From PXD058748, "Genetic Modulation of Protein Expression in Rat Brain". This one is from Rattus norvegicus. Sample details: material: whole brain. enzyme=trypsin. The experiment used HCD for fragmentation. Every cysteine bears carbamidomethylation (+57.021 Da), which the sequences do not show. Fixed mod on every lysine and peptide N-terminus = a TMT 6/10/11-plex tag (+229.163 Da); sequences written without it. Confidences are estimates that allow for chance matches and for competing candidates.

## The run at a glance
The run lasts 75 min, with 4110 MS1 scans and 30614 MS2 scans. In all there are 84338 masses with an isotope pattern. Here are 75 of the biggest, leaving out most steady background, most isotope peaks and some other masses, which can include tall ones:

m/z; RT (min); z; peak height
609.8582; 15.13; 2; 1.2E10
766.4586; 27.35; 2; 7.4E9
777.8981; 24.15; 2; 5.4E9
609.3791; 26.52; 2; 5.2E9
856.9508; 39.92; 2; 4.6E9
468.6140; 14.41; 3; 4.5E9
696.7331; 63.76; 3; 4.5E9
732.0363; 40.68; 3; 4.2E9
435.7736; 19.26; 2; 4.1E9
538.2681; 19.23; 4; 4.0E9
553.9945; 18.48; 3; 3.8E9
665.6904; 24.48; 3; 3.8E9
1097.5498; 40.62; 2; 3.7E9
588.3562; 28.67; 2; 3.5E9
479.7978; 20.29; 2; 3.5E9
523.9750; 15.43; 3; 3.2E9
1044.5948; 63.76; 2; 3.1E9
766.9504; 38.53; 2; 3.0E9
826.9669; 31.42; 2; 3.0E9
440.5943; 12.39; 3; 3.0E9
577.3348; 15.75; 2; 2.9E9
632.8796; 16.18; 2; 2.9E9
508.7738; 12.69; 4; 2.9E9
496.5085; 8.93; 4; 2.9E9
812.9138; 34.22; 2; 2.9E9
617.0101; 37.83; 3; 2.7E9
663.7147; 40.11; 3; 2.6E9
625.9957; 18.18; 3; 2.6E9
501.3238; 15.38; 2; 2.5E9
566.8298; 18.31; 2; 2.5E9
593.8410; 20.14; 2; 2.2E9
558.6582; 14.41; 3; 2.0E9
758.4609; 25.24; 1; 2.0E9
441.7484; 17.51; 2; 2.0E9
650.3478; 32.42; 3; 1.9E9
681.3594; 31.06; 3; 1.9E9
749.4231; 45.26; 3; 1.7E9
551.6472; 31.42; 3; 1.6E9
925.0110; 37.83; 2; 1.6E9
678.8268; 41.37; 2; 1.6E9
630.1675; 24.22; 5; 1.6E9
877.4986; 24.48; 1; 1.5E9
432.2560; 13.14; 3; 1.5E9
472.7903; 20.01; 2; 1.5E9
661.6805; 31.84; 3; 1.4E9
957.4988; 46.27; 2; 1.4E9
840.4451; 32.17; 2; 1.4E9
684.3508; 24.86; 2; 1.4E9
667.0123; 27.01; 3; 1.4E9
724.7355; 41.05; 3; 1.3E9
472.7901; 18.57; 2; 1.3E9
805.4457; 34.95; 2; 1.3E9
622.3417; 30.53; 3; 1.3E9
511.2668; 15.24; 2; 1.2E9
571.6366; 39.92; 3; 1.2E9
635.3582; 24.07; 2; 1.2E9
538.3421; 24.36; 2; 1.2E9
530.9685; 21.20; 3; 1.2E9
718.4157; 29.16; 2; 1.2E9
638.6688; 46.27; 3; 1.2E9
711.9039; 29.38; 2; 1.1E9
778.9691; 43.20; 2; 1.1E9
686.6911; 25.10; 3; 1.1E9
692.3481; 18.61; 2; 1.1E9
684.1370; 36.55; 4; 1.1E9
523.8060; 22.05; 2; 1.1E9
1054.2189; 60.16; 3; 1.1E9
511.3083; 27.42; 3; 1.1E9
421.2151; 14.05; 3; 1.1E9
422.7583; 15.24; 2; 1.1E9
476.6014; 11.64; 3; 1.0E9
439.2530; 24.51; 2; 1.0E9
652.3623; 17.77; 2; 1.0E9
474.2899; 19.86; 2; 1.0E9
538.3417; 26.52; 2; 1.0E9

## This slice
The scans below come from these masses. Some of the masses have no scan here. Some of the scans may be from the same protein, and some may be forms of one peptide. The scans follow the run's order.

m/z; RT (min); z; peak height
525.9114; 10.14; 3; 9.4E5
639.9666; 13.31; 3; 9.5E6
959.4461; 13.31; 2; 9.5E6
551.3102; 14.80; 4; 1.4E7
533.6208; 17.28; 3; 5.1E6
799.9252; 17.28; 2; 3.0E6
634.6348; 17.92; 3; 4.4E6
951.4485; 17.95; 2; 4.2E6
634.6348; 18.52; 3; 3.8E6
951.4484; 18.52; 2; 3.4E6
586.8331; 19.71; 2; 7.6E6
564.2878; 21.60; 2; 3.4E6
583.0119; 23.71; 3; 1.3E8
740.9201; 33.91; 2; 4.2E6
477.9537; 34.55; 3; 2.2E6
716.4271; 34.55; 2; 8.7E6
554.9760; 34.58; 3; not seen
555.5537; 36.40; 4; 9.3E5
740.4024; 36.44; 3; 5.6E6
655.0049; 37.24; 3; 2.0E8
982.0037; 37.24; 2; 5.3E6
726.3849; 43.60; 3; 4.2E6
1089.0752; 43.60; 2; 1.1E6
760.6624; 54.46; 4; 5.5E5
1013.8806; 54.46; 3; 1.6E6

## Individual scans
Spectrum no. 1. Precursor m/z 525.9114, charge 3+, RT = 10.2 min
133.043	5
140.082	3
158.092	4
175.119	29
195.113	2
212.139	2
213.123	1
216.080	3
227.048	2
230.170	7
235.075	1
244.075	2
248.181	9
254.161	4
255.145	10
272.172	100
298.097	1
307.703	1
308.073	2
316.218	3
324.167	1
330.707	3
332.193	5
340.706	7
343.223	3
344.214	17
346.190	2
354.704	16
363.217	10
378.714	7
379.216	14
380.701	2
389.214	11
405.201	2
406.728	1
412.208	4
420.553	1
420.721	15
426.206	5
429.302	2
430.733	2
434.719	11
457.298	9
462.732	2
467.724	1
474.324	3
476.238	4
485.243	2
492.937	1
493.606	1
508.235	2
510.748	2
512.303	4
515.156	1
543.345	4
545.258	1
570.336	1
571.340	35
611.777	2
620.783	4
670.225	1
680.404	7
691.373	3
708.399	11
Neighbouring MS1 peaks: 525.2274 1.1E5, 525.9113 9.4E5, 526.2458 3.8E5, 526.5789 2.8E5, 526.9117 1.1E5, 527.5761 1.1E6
Assigned peaks:
* 175.12 = y1
* 272.17 = y2
* 344.21 = b1
* 457.30 = b2
* 571.34 = b3
* 708.40 = b4
* 354.70 = b4++
* 434.72 = b5++
* 508.24 = b6++
* 158.09 = y1-NH3
* 254.16 = y2-H2O
* 255.15 = y2-NH3
* 691.37 = b4-NH3
* 346.19 = b4-NH3++
* 426.21 = b5-NH3++
* 316.22 = a1
* 429.30 = a2
* 543.35 = a3
* 680.40 = a4
* 235.08 = int M(ox)S
* 298.10 = int HC
* 308.07 = int CM(ox)
* 133.04 = immonium C(cam)
* 230.17 = whole tag
Sequence: NLNHCM(ox)SSDPR
Certainty: 99%
Not ruled out: none
Source protein: Histone deacetylase 4 (Hdac4, Q99P99)

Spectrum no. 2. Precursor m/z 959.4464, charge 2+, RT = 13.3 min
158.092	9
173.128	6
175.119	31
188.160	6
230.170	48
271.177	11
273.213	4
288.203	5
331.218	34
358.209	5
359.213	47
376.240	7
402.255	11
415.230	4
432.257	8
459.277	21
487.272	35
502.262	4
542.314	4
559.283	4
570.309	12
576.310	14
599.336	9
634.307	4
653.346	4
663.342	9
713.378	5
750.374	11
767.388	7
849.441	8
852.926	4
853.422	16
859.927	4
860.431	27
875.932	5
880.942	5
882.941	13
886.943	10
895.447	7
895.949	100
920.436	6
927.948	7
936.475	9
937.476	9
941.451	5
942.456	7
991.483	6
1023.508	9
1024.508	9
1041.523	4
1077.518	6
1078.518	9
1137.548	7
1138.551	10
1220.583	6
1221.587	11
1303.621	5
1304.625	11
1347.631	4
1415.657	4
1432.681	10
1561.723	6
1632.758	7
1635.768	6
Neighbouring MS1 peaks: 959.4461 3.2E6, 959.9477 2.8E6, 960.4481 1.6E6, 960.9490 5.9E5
Assigned peaks:
* 175.12 = y1
* 288.20 = y2
* 432.26 = y4
* 576.31 = y6
* 663.34 = y7
* 750.37 = y8
* 849.44 = y9
* 936.48 = y10
* 1023.51 = y11
* 1137.55 = y12
* 359.21 = b1
* 487.27 = b2
* 634.31 = b3
* 158.09 = y1-NH3
* 271.18 = y2-NH3
* 358.21 = y3-NH3
* 415.23 = y4-NH3
* 502.26 = y5-NH3
* 559.28 = y6-NH3
* 1220.58 = y13-CH4SO
* 570.31 = b3-CH4SO
* 331.22 = a1
* 459.28 = a2
* 230.17 = whole tag
* 937.48 = y10 M+1
* 1024.51 = y11 M+1
* 1138.55 = y12 M+1
Sequence: EQM(ox)M(ox)NSSVSSGSGSLR
Certainty: 99%
Not ruled out: none
Source protein: a variant or close relative of Disks large homolog 1 (Dlg1, Q62696)

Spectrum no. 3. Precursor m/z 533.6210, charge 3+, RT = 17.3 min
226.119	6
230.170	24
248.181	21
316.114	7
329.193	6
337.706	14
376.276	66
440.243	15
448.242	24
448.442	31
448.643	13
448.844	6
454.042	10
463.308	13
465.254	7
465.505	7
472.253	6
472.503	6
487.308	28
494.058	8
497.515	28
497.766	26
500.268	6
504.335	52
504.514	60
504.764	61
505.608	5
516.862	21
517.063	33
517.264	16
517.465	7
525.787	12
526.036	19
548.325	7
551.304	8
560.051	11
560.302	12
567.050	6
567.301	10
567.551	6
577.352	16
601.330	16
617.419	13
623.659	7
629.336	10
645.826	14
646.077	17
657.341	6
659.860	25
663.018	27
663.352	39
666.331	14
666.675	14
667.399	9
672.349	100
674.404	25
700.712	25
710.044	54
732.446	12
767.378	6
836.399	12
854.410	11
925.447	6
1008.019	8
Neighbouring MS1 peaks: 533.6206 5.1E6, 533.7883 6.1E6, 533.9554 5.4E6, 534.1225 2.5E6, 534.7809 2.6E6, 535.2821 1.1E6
Assigned peaks:
* 376.28 = y1
* 463.31 = y2
* 577.35 = y3
* 674.40 = y4
* 337.71 = y4++
* 551.30 = b3
* 666.33 = b4
* 767.38 = b5
* 854.41 = b6
* 925.45 = b7
* 329.19 = y4-NH3++
* 836.40 = b6-H2O
* 230.17 = whole tag
Sequence: ASYDTSAPNSK
Certainty: 99%
Not ruled out: none
Source protein: N(6)-adenosine-methyltransferase non-catalytic subunit METTL14 (Mettl14, A6HVI9)

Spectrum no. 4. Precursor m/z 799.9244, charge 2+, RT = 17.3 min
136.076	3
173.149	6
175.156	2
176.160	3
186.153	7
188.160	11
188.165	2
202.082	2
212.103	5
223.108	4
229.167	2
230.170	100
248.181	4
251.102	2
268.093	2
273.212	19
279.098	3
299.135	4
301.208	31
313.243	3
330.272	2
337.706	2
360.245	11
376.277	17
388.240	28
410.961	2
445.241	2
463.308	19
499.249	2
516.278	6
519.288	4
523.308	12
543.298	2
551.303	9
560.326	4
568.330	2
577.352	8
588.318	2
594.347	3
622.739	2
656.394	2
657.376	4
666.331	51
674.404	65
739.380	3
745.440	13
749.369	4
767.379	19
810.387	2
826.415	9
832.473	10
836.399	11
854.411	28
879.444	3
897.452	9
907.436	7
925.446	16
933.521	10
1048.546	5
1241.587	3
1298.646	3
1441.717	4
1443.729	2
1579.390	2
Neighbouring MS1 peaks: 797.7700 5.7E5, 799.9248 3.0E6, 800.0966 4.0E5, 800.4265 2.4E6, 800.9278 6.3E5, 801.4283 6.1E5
Same neutral mass as scan 3, in a different charge state and at about the same time. The peaks in common include that scan's b4, b5, b6, b7, y1, y2, y3 and y4.
Assigned peaks:
* 376.28 = y1
* 463.31 = y2
* 577.35 = y3
* 674.40 = y4
* 745.44 = y5
* 832.47 = y6
* 933.52 = y7
* 1048.55 = y8
* 1298.65 = y10
* 301.21 = b1
* 388.24 = b2
* 551.30 = b3
* 666.33 = b4
* 767.38 = b5
* 854.41 = b6
* 925.45 = b7
* 560.33 = y3-NH3
* 656.39 = y4-H2O
* 657.38 = y4-NH3
* 749.37 = b5-H2O
* 836.40 = b6-H2O
* 907.44 = b7-H2O
* 273.21 = a1
* 360.25 = a2
* 523.31 = a3
* 739.38 = a5
* 826.42 = a6
* 897.45 = a7
* 202.08 = int NS
* 212.10 = int PN
* 223.11 = int SY-CO
* 251.10 = int SY
* 279.10 = int YD
* 299.14 = int PNS
* 136.08 = immonium Y
* 230.17 = whole tag
Sequence: ASYDTSAPNSK
Certainty: 99%
Not ruled out: none
Source protein: N(6)-adenosine-methyltransferase non-catalytic subunit METTL14 (Mettl14, A6HVI9)

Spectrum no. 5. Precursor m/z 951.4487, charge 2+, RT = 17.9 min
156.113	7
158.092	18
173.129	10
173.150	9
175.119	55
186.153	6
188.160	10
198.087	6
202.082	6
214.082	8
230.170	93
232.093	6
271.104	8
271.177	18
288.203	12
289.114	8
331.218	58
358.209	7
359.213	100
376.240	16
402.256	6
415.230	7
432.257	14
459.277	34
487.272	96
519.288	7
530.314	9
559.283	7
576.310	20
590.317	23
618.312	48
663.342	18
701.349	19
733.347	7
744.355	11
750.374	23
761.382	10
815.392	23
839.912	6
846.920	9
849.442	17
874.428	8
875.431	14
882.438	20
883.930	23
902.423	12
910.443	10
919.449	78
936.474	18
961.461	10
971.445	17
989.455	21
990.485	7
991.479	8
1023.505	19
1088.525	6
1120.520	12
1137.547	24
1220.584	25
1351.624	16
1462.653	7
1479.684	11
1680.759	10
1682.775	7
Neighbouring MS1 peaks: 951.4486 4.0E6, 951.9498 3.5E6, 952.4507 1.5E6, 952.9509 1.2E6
Against scan 2, this peptide measures about 16.00 Da lighter. Shared peaks include that scan's y4, y6, y7, y8, y9, y10, y11 and y12. Shifted by that mass: that scan's b3 to 618.31.
Assigned peaks:
* 175.12 = y1
* 288.20 = y2
* 432.26 = y4
* 519.29 = y5
* 576.31 = y6
* 663.34 = y7
* 750.37 = y8
* 849.44 = y9
* 936.47 = y10
* 1023.51 = y11
* 1137.55 = y12
* 359.21 = b1
* 487.27 = b2
* 618.31 = b3
* 158.09 = y1-NH3
* 271.18 = y2-NH3
* 358.21 = y3-NH3
* 415.23 = y4-NH3
* 559.28 = y6-NH3
* 733.35 = y8-NH3
* 919.45 = y10-NH3
* 1120.52 = y12-NH3
* 1220.58 = y13-CH4SO
* 1351.62 = y14-CH4SO
* 1479.68 = y15-CH4SO
* 701.35 = b4-CH4SO
* 815.39 = b5-CH4SO
* 902.42 = b6-CH4SO
* 989.46 = b7-CH4SO
* 1088.53 = b8-CH4SO
* 331.22 = a1
* 459.28 = a2
* 590.32 = a3
* 202.08 = int NS
* 214.08 = int SSG-H2O
* 232.09 = int SSG
* 271.10 = int NSS-H2O
* 289.11 = int NSS
* 230.17 = whole tag
Sequence: EQMM(ox)NSSVSSGSGSLR
Certainty: 98%
Not ruled out: none
Source protein: a variant or close relative of Disks large homolog 1 (Dlg1, Q62696)

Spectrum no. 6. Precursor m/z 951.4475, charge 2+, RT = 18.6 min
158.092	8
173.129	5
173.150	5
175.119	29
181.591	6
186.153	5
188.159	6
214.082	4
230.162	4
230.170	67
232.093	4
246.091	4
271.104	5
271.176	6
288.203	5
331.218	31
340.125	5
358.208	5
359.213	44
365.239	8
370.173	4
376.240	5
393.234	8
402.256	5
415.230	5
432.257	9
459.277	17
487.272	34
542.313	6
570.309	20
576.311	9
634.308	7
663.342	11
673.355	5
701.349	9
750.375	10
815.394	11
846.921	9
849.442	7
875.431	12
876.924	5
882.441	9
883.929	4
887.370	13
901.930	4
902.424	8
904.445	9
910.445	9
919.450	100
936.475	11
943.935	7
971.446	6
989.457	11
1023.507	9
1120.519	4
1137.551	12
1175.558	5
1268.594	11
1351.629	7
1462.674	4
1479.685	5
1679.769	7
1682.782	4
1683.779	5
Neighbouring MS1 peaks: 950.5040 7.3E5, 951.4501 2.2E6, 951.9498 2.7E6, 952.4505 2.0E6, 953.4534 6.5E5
The same precursor as scan 5. A modification may sit on another residue here, which would move the fragments between the two sites. The peaks in common include scan 5's y4, y6, y7, y8, y9, y10, y11 and y12.
Assigned peaks:
* 175.12 = y1
* 288.20 = y2
* 432.26 = y4
* 576.31 = y6
* 663.34 = y7
* 750.38 = y8
* 849.44 = y9
* 936.48 = y10
* 1023.51 = y11
* 1137.55 = y12
* 1268.59 = y13
* 359.21 = b1
* 487.27 = b2
* 634.31 = b3
* 158.09 = y1-NH3
* 271.18 = y2-NH3
* 358.21 = y3-NH3
* 415.23 = y4-NH3
* 919.45 = y10-NH3
* 1120.52 = y12-NH3
* 1351.63 = y14-CH4SO
* 1479.69 = y15-CH4SO
* 570.31 = b3-CH4SO
* 701.35 = b4-CH4SO
* 815.39 = b5-CH4SO
* 902.42 = b6-CH4SO
* 989.46 = b7-CH4SO
* 1175.56 = b9-CH4SO
* 331.22 = a1
* 459.28 = a2
* 214.08 = int SSG-H2O
* 232.09 = int SSG
* 246.09 = int MN
* 230.17 = whole tag
Sequence: EQM(ox)MNSSVSSGSGSLR
Certainty: 99%
Not ruled out: none
Source protein: a variant or close relative of Disks large homolog 1 (Dlg1, Q62696)

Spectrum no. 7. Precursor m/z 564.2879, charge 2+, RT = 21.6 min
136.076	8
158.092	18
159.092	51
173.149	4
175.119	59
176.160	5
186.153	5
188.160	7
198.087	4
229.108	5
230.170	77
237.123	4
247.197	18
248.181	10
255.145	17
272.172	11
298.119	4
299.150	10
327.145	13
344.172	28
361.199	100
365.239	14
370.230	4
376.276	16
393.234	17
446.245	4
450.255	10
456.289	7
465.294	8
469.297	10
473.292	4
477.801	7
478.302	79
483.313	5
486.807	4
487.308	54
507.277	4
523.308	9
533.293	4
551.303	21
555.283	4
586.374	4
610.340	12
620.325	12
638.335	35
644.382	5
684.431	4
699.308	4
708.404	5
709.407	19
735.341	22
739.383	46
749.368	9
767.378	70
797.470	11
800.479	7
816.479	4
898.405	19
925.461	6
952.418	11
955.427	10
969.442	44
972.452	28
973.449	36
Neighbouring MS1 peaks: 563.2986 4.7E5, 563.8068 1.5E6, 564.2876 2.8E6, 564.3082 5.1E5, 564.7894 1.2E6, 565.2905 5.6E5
Assigned peaks:
* 175.12 = y1
* 361.20 = y2
* 735.34 = y6
* 393.23 = b1
* 450.26 = b2
* 551.30 = b3
* 638.34 = b4
* 767.38 = b5
* 158.09 = y1-NH3
* 344.17 = y2-NH3
* 533.29 = b3-H2O
* 620.33 = b4-H2O
* 749.37 = b5-H2O
* 365.24 = a1
* 523.31 = a3
* 610.34 = a4
* 739.38 = a5
* 555.28 = parent-H2O++
* 136.08 = immonium Y
* 159.09 = immonium W
* 230.17 = whole tag
Sequence: YGTSEWR
Certainty: 99%
Not ruled out: none
Source protein: Golgin B1 (Golgb1, G3V6A8)

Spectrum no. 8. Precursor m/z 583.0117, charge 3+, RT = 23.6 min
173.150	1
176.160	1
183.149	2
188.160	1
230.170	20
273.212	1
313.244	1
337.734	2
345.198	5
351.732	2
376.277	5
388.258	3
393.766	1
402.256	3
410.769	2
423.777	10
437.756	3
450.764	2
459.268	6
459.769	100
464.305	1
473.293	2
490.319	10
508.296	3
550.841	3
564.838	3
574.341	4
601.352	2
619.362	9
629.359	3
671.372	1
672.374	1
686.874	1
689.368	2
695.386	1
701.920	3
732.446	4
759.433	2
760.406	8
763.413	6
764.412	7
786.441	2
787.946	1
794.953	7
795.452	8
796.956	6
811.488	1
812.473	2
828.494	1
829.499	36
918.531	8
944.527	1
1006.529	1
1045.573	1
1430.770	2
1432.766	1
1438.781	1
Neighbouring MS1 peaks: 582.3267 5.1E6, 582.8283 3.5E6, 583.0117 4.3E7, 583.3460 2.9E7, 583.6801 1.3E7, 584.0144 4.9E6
Assigned peaks:
* 376.28 = y1
* 490.32 = y2
* 619.36 = y3
* 732.45 = y4
* 829.50 = y5
* 944.53 = y6
* 1045.57 = y7
* 701.92 = y8++
* 345.20 = b1
* 351.73 = b2++
* 402.26 = b3++
* 918.53 = b4
* 459.77 = b4++
* 508.30 = b5++
* 564.84 = b6++
* 629.36 = b7++
* 473.29 = y2-NH3
* 601.35 = y3-H2O
* 811.49 = y5-H2O
* 812.47 = y5-NH3
* 450.76 = b4-H2O++
* 574.34 = int KTD
* 230.17 = whole tag
Sequence: DKTDPLENK
Certainty: 99%
Not ruled out: none
Source protein: Calcium/calmodulin-dependent protein kinase type IV (Camk4, P13234)

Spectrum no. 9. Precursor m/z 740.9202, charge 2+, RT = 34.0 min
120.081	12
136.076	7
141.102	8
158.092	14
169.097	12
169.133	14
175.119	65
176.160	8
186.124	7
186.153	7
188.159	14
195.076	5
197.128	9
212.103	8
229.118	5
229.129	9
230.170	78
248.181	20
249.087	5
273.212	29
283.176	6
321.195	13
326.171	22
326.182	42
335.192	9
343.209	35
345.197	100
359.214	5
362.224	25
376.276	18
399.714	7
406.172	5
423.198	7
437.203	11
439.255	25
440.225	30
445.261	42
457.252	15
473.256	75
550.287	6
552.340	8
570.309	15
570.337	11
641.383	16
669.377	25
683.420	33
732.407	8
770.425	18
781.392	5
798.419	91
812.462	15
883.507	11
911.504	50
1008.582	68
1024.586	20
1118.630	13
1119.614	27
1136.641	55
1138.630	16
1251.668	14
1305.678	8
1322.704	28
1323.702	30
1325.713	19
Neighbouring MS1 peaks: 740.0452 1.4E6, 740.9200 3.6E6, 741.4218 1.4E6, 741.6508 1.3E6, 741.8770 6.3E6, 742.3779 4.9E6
Assigned peaks:
* 175.12 = y1
* 343.21 = y3
* 457.25 = y4
* 570.34 = y5
* 683.42 = y6
* 812.46 = y7
* 1008.58 = y9
* 1136.64 = y10
* 345.20 = b1
* 473.26 = b2
* 570.31 = b3
* 669.38 = b4
* 798.42 = b5
* 911.50 = b6
* 1024.59 = b7
* 1138.63 = b8
* 158.09 = y1-NH3
* 229.13 = y2-NH3
* 326.18 = y3-NH3
* 440.23 = y4-NH3
* 1118.63 = y10-H2O
* 1119.61 = y10-NH3
* 781.39 = b5-NH3
* 445.26 = a2
* 641.38 = a4
* 770.43 = a5
* 883.51 = a6
* 732.41 = parent-NH3++
* 141.10 = int PA-CO
* 169.10 = int PA
* 169.13 = int PV-CO
* 197.13 = int PV
* 212.10 = int NP
* 229.12 = int VE
* 326.17 = int PVE
* 439.26 = int PVEL
* 552.34 = int PVELL
* 230.17 = whole tag
Sequence: DQPVELLNPAR
Certainty: 99%
Not ruled out: none
Source protein: Histone deacetylase 4 (Hdac4, Q99P99)

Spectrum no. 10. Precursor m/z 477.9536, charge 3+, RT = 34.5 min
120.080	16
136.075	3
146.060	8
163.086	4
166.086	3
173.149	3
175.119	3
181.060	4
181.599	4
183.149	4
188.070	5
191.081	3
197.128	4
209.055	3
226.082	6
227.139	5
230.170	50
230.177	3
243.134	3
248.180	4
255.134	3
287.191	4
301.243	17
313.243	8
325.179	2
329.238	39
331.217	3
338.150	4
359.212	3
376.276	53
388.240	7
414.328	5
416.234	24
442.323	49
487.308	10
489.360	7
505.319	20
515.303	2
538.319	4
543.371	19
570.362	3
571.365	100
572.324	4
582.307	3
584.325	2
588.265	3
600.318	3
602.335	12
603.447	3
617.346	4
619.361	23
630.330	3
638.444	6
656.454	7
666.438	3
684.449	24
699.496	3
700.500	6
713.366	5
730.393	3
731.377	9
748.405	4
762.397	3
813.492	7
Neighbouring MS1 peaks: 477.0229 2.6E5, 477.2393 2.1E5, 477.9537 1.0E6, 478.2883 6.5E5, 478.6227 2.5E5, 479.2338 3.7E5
Assigned peaks:
* 376.28 = y1
* 505.32 = y2
* 619.36 = y3
* 748.41 = y4
* 329.24 = b1
* 442.32 = b2
* 571.37 = b3
* 684.45 = b4
* 813.49 = b5
* 487.31 = y2-H2O
* 602.34 = y3-NH3
* 730.39 = y4-H2O
* 731.38 = y4-NH3
* 666.44 = b4-H2O
* 301.24 = a1
* 414.33 = a2
* 543.37 = a3
* 656.45 = a4
* 243.13 = int LE
* 230.17 = whole tag
Sequence: VLELENEK
Certainty: 99%
Not ruled out: none
Source protein: Golgin B1 (Golgb1, G3V6A8)

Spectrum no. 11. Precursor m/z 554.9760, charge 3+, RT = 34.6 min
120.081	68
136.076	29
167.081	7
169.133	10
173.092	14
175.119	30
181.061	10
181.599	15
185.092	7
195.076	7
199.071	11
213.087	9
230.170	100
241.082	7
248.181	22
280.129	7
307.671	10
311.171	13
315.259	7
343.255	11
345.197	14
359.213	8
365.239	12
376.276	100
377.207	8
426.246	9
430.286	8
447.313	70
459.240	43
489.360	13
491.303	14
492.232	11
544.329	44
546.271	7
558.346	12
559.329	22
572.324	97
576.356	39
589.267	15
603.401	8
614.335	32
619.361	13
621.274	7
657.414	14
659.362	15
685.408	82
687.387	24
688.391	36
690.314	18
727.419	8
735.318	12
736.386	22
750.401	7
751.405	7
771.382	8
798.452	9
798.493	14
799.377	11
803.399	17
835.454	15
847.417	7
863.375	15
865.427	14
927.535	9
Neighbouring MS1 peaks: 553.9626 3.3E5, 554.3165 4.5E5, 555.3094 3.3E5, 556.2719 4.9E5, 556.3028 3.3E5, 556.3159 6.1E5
Assigned peaks:
* 376.28 = y1
* 447.31 = y2
* 576.36 = y3
* 736.39 = y4
* 865.43 = y5
* 345.20 = b1
* 459.24 = b2
* 572.32 = b3
* 685.41 = b4
* 798.49 = b5
* 927.54 = b6
* 430.29 = y2-NH3
* 558.35 = y3-H2O
* 559.33 = y3-NH3
* 847.42 = y5-H2O
* 544.33 = a3
* 657.41 = a4
* 230.17 = whole tag
Sequence: DNILIECEAK
Certainty: 99%
Not ruled out: none
Source protein: Neurofascin (Nfasc, P97685)

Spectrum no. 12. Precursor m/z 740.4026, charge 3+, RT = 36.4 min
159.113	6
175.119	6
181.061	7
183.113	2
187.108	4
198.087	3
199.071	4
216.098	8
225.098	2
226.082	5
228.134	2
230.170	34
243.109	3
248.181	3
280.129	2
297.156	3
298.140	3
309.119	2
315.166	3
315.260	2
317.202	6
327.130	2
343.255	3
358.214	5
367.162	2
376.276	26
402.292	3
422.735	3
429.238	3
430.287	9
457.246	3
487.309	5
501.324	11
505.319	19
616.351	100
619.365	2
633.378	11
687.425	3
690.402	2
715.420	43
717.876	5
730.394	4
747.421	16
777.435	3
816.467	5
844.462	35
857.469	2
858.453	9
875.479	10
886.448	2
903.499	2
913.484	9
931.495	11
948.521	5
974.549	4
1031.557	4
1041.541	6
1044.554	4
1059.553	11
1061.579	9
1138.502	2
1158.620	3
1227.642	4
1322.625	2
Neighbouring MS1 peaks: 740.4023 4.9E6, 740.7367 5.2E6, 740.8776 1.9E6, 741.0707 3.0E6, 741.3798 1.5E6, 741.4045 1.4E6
Assigned peaks:
* 376.28 = y1
* 505.32 = y2
* 633.38 = y3
* 747.42 = y4
* 875.48 = y5
* 974.55 = y6
* 1061.58 = y7
* 317.20 = b1
* 430.29 = b2
* 501.32 = b3
* 616.35 = b4
* 715.42 = b5
* 844.46 = b6
* 931.50 = b7
* 1059.55 = b8
* 1158.62 = b9
* 487.31 = y2-H2O
* 730.39 = y4-NH3
* 857.47 = y5-H2O
* 858.45 = y5-NH3
* 429.24 = y5-H2O++
* 1044.55 = y7-NH3
* 886.45 = y14-H2O++
* 913.48 = b7-H2O
* 1041.54 = b8-H2O
* 1227.64 = b10-H2O
* 402.29 = a2
* 687.43 = a5
* 816.47 = a6
* 903.50 = a7
* 1031.56 = a8
* 159.11 = int VS-CO
* 187.11 = int VS
* 198.09 = int SQ-H2O
* 216.10 = int SQ
* 228.13 = int QV
* 243.11 = int QN
* 297.16 = int SQV-H2O
* 315.17 = int SQV
* 230.17 = whole tag
Sequence: SLADVESQVSVQNQEK
Certainty: 99%
Not ruled out: none
Source protein: Golgin B1 (Golgb1, G3V6A8)

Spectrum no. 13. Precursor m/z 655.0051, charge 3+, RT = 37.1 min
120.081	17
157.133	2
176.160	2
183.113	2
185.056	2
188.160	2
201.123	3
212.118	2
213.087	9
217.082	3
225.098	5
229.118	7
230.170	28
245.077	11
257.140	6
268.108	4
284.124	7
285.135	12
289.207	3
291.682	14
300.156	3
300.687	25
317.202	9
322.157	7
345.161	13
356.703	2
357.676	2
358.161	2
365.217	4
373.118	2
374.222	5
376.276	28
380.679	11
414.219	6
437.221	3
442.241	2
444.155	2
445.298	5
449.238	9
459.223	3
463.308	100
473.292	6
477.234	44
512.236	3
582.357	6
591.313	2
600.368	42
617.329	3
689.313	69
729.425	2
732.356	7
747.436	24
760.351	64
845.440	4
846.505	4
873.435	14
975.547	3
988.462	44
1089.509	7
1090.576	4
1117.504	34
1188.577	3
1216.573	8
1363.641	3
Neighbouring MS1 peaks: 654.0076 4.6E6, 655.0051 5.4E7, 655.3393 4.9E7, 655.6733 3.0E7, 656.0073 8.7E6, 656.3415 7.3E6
Assigned peaks:
* 376.28 = y1
* 463.31 = y2
* 600.37 = y3
* 300.69 = y3++
* 747.44 = y4
* 374.22 = y4++
* 846.51 = y5
* 975.55 = y6
* 1090.58 = y7
* 317.20 = b1
* 477.23 = b2
* 689.31 = b4
* 760.35 = b5
* 873.44 = b6
* 988.46 = b7
* 1117.50 = b8
* 1216.57 = b9
* 1363.64 = b10
* 445.30 = y2-H2O
* 582.36 = y3-H2O
* 291.68 = y3-H2O++
* 729.43 = y4-H2O
* 365.22 = y4-H2O++
* 459.22 = b2-H2O
* 289.21 = a1
* 449.24 = a2
* 732.36 = a5
* 845.44 = a6
* 1089.51 = a8
* 1188.58 = a9
* 201.12 = int ID-CO
* 213.09 = int PD
* 217.08 = int DE-CO
* 225.10 = int HS
* 229.12 = int ID
* 245.08 = int DE
* 257.14 = int FH-CO
* 284.12 = int PDA
* 285.14 = int FH
* 300.16 = int DAI
* 358.16 = int IDE
* 373.12 = int CPD
* 444.16 = int CPDA
* 512.24 = int PDAID
* 120.08 = immonium F
* 230.17 = whole tag
Sequence: SCPDAIDEVFHSK
Certainty: 99%
Not ruled out: none
Source protein: CD9 antigen (Cd9, P40241)

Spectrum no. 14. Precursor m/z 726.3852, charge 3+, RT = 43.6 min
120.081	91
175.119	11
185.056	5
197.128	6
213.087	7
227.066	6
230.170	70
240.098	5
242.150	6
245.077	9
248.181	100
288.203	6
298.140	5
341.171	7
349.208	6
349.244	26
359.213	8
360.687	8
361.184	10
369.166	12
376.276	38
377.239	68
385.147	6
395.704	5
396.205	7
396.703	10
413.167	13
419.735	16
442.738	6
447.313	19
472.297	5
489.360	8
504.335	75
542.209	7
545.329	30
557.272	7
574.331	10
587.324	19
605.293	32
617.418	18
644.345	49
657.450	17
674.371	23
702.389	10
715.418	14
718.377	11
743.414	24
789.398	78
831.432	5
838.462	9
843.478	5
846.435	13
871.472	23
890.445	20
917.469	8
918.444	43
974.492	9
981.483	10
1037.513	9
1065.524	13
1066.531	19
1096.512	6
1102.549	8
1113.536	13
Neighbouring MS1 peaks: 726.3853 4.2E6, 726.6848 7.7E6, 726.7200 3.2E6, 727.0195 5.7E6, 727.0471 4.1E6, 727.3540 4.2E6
Assigned peaks:
* 175.12 = y1
* 288.20 = y2
* 574.33 = y5
* 702.39 = y6
* 831.43 = y7
* 1065.52 = y9
* 359.21 = b1
* 472.30 = b2
* 587.32 = b3
* 644.35 = b4
* 743.41 = b5
* 871.47 = b6
* 715.42 = a5
* 843.48 = a6
* 120.08 = immonium F
* 230.17 = whole tag
Sequence: ELDGVQLQFSEQGTQIR
Certainty: 99%
Not ruled out: none
Source protein: Golgin B1 (Golgb1, G3V6A8)

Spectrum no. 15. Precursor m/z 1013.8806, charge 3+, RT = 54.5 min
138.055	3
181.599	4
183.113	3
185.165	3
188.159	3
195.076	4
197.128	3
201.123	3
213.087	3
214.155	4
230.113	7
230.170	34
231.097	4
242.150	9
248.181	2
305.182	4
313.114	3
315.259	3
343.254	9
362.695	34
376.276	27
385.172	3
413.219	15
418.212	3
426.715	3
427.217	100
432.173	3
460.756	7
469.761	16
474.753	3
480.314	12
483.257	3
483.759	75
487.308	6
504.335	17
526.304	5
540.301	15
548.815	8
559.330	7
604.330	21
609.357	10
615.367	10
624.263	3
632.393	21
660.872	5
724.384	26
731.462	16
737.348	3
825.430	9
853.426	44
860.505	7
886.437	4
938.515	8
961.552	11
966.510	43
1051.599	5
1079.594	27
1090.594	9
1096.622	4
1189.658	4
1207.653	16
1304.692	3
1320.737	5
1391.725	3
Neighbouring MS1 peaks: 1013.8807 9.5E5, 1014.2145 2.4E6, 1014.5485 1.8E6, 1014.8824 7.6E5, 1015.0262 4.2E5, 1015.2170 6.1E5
Assigned peaks:
* 376.28 = y1
* 504.34 = y2
* 632.39 = y3
* 731.46 = y4
* 860.51 = y5
* 961.55 = y6
* 1090.59 = y7
* 1189.66 = y8
* 1304.69 = y9
* 1391.73 = y10
* 343.25 = b1
* 480.31 = b2
* 609.36 = b3
* 305.18 = b3++
* 724.38 = b4
* 362.70 = b4++
* 853.43 = b5
* 427.22 = b5++
* 966.51 = b6
* 483.76 = b6++
* 1079.59 = b7
* 540.30 = b7++
* 1207.65 = b8
* 604.33 = b8++
* 1320.74 = b9
* 660.87 = b9++
* 487.31 = y2-NH3
* 615.37 = y3-NH3
* 418.21 = b5-H2O++
* 474.75 = b6-H2O++
* 315.26 = a1
* 825.43 = a5
* 938.52 = a6
* 1051.60 = a7
* 183.11 = int VT-H2O
* 201.12 = int VT
* 213.09 = int ET-H2O
* 214.16 = int LQ-CO
* 230.11 = int TQ
* 231.10 = int ET
* 242.15 = int LQ
* 432.17 = int TQSD
* 230.17 = whole tag
Sequence: LHEDELLQLVTQSDVETEVQQK
Certainty: 99%
Not ruled out: none
Source protein: Golgin B1 (Golgb1, G3V6A8)

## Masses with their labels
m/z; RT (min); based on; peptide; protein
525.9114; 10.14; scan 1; NLNHCM(ox)SSDPR; Hdac4
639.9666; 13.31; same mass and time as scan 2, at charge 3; EQM(ox)M(ox)NSSVSSGSGSLR; a variant or close relative of Dlg1
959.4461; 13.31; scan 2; EQM(ox)M(ox)NSSVSSGSGSLR; a variant or close relative of Dlg1
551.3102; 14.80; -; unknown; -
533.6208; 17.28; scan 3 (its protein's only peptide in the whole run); ASYDTSAPNSK; Mettl14 (rests on one peptide)
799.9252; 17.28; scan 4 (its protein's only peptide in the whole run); ASYDTSAPNSK; Mettl14 (rests on one peptide)
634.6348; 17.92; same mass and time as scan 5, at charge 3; EQMM(ox)NSSVSSGSGSLR; a variant or close relative of Dlg1
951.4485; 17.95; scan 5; EQMM(ox)NSSVSSGSGSLR; a variant or close relative of Dlg1
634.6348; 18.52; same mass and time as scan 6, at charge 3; EQM(ox)MNSSVSSGSGSLR; a variant or close relative of Dlg1
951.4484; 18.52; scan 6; EQM(ox)MNSSVSSGSGSLR; a variant or close relative of Dlg1
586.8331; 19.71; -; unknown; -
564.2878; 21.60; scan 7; YGTSEWR; Golgb1
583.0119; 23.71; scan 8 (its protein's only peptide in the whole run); DKTDPLENK; Camk4 (rests on one peptide)
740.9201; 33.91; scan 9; DQPVELLNPAR; Hdac4
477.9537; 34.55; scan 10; VLELENEK; Golgb1
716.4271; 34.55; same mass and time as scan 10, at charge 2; VLELENEK; Golgb1
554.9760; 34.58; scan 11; DNILIECEAK; Nfasc
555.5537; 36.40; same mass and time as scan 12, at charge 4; SLADVESQVSVQNQEK; Golgb1
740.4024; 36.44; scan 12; SLADVESQVSVQNQEK; Golgb1
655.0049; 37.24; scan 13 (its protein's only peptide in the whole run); SCPDAIDEVFHSK; Cd9 (rests on one peptide)
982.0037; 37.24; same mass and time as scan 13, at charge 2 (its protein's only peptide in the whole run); SCPDAIDEVFHSK; Cd9 (rests on one peptide)
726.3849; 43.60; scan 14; ELDGVQLQFSEQGTQIR; Golgb1
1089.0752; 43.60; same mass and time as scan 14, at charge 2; ELDGVQLQFSEQGTQIR; Golgb1
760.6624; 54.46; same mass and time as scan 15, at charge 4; LHEDELLQLVTQSDVETEVQQK; Golgb1
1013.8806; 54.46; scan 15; LHEDELLQLVTQSDVETEVQQK; Golgb1

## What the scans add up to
- Scans 1 and 9: 2 peptides of Histone deacetylase 4 (Hdac4, Q99P99). These scans cover residues 14-24 and 189-199 of its 1077 residues.
- Scans 7, 10, 12, 14 and 15: 5 peptides of Golgin B1 (Golgb1, G3V6A8). These scans cover residues 238-259, 476-483, 810-826, 1040-1046 and 1497-1512 of its 3228 residues.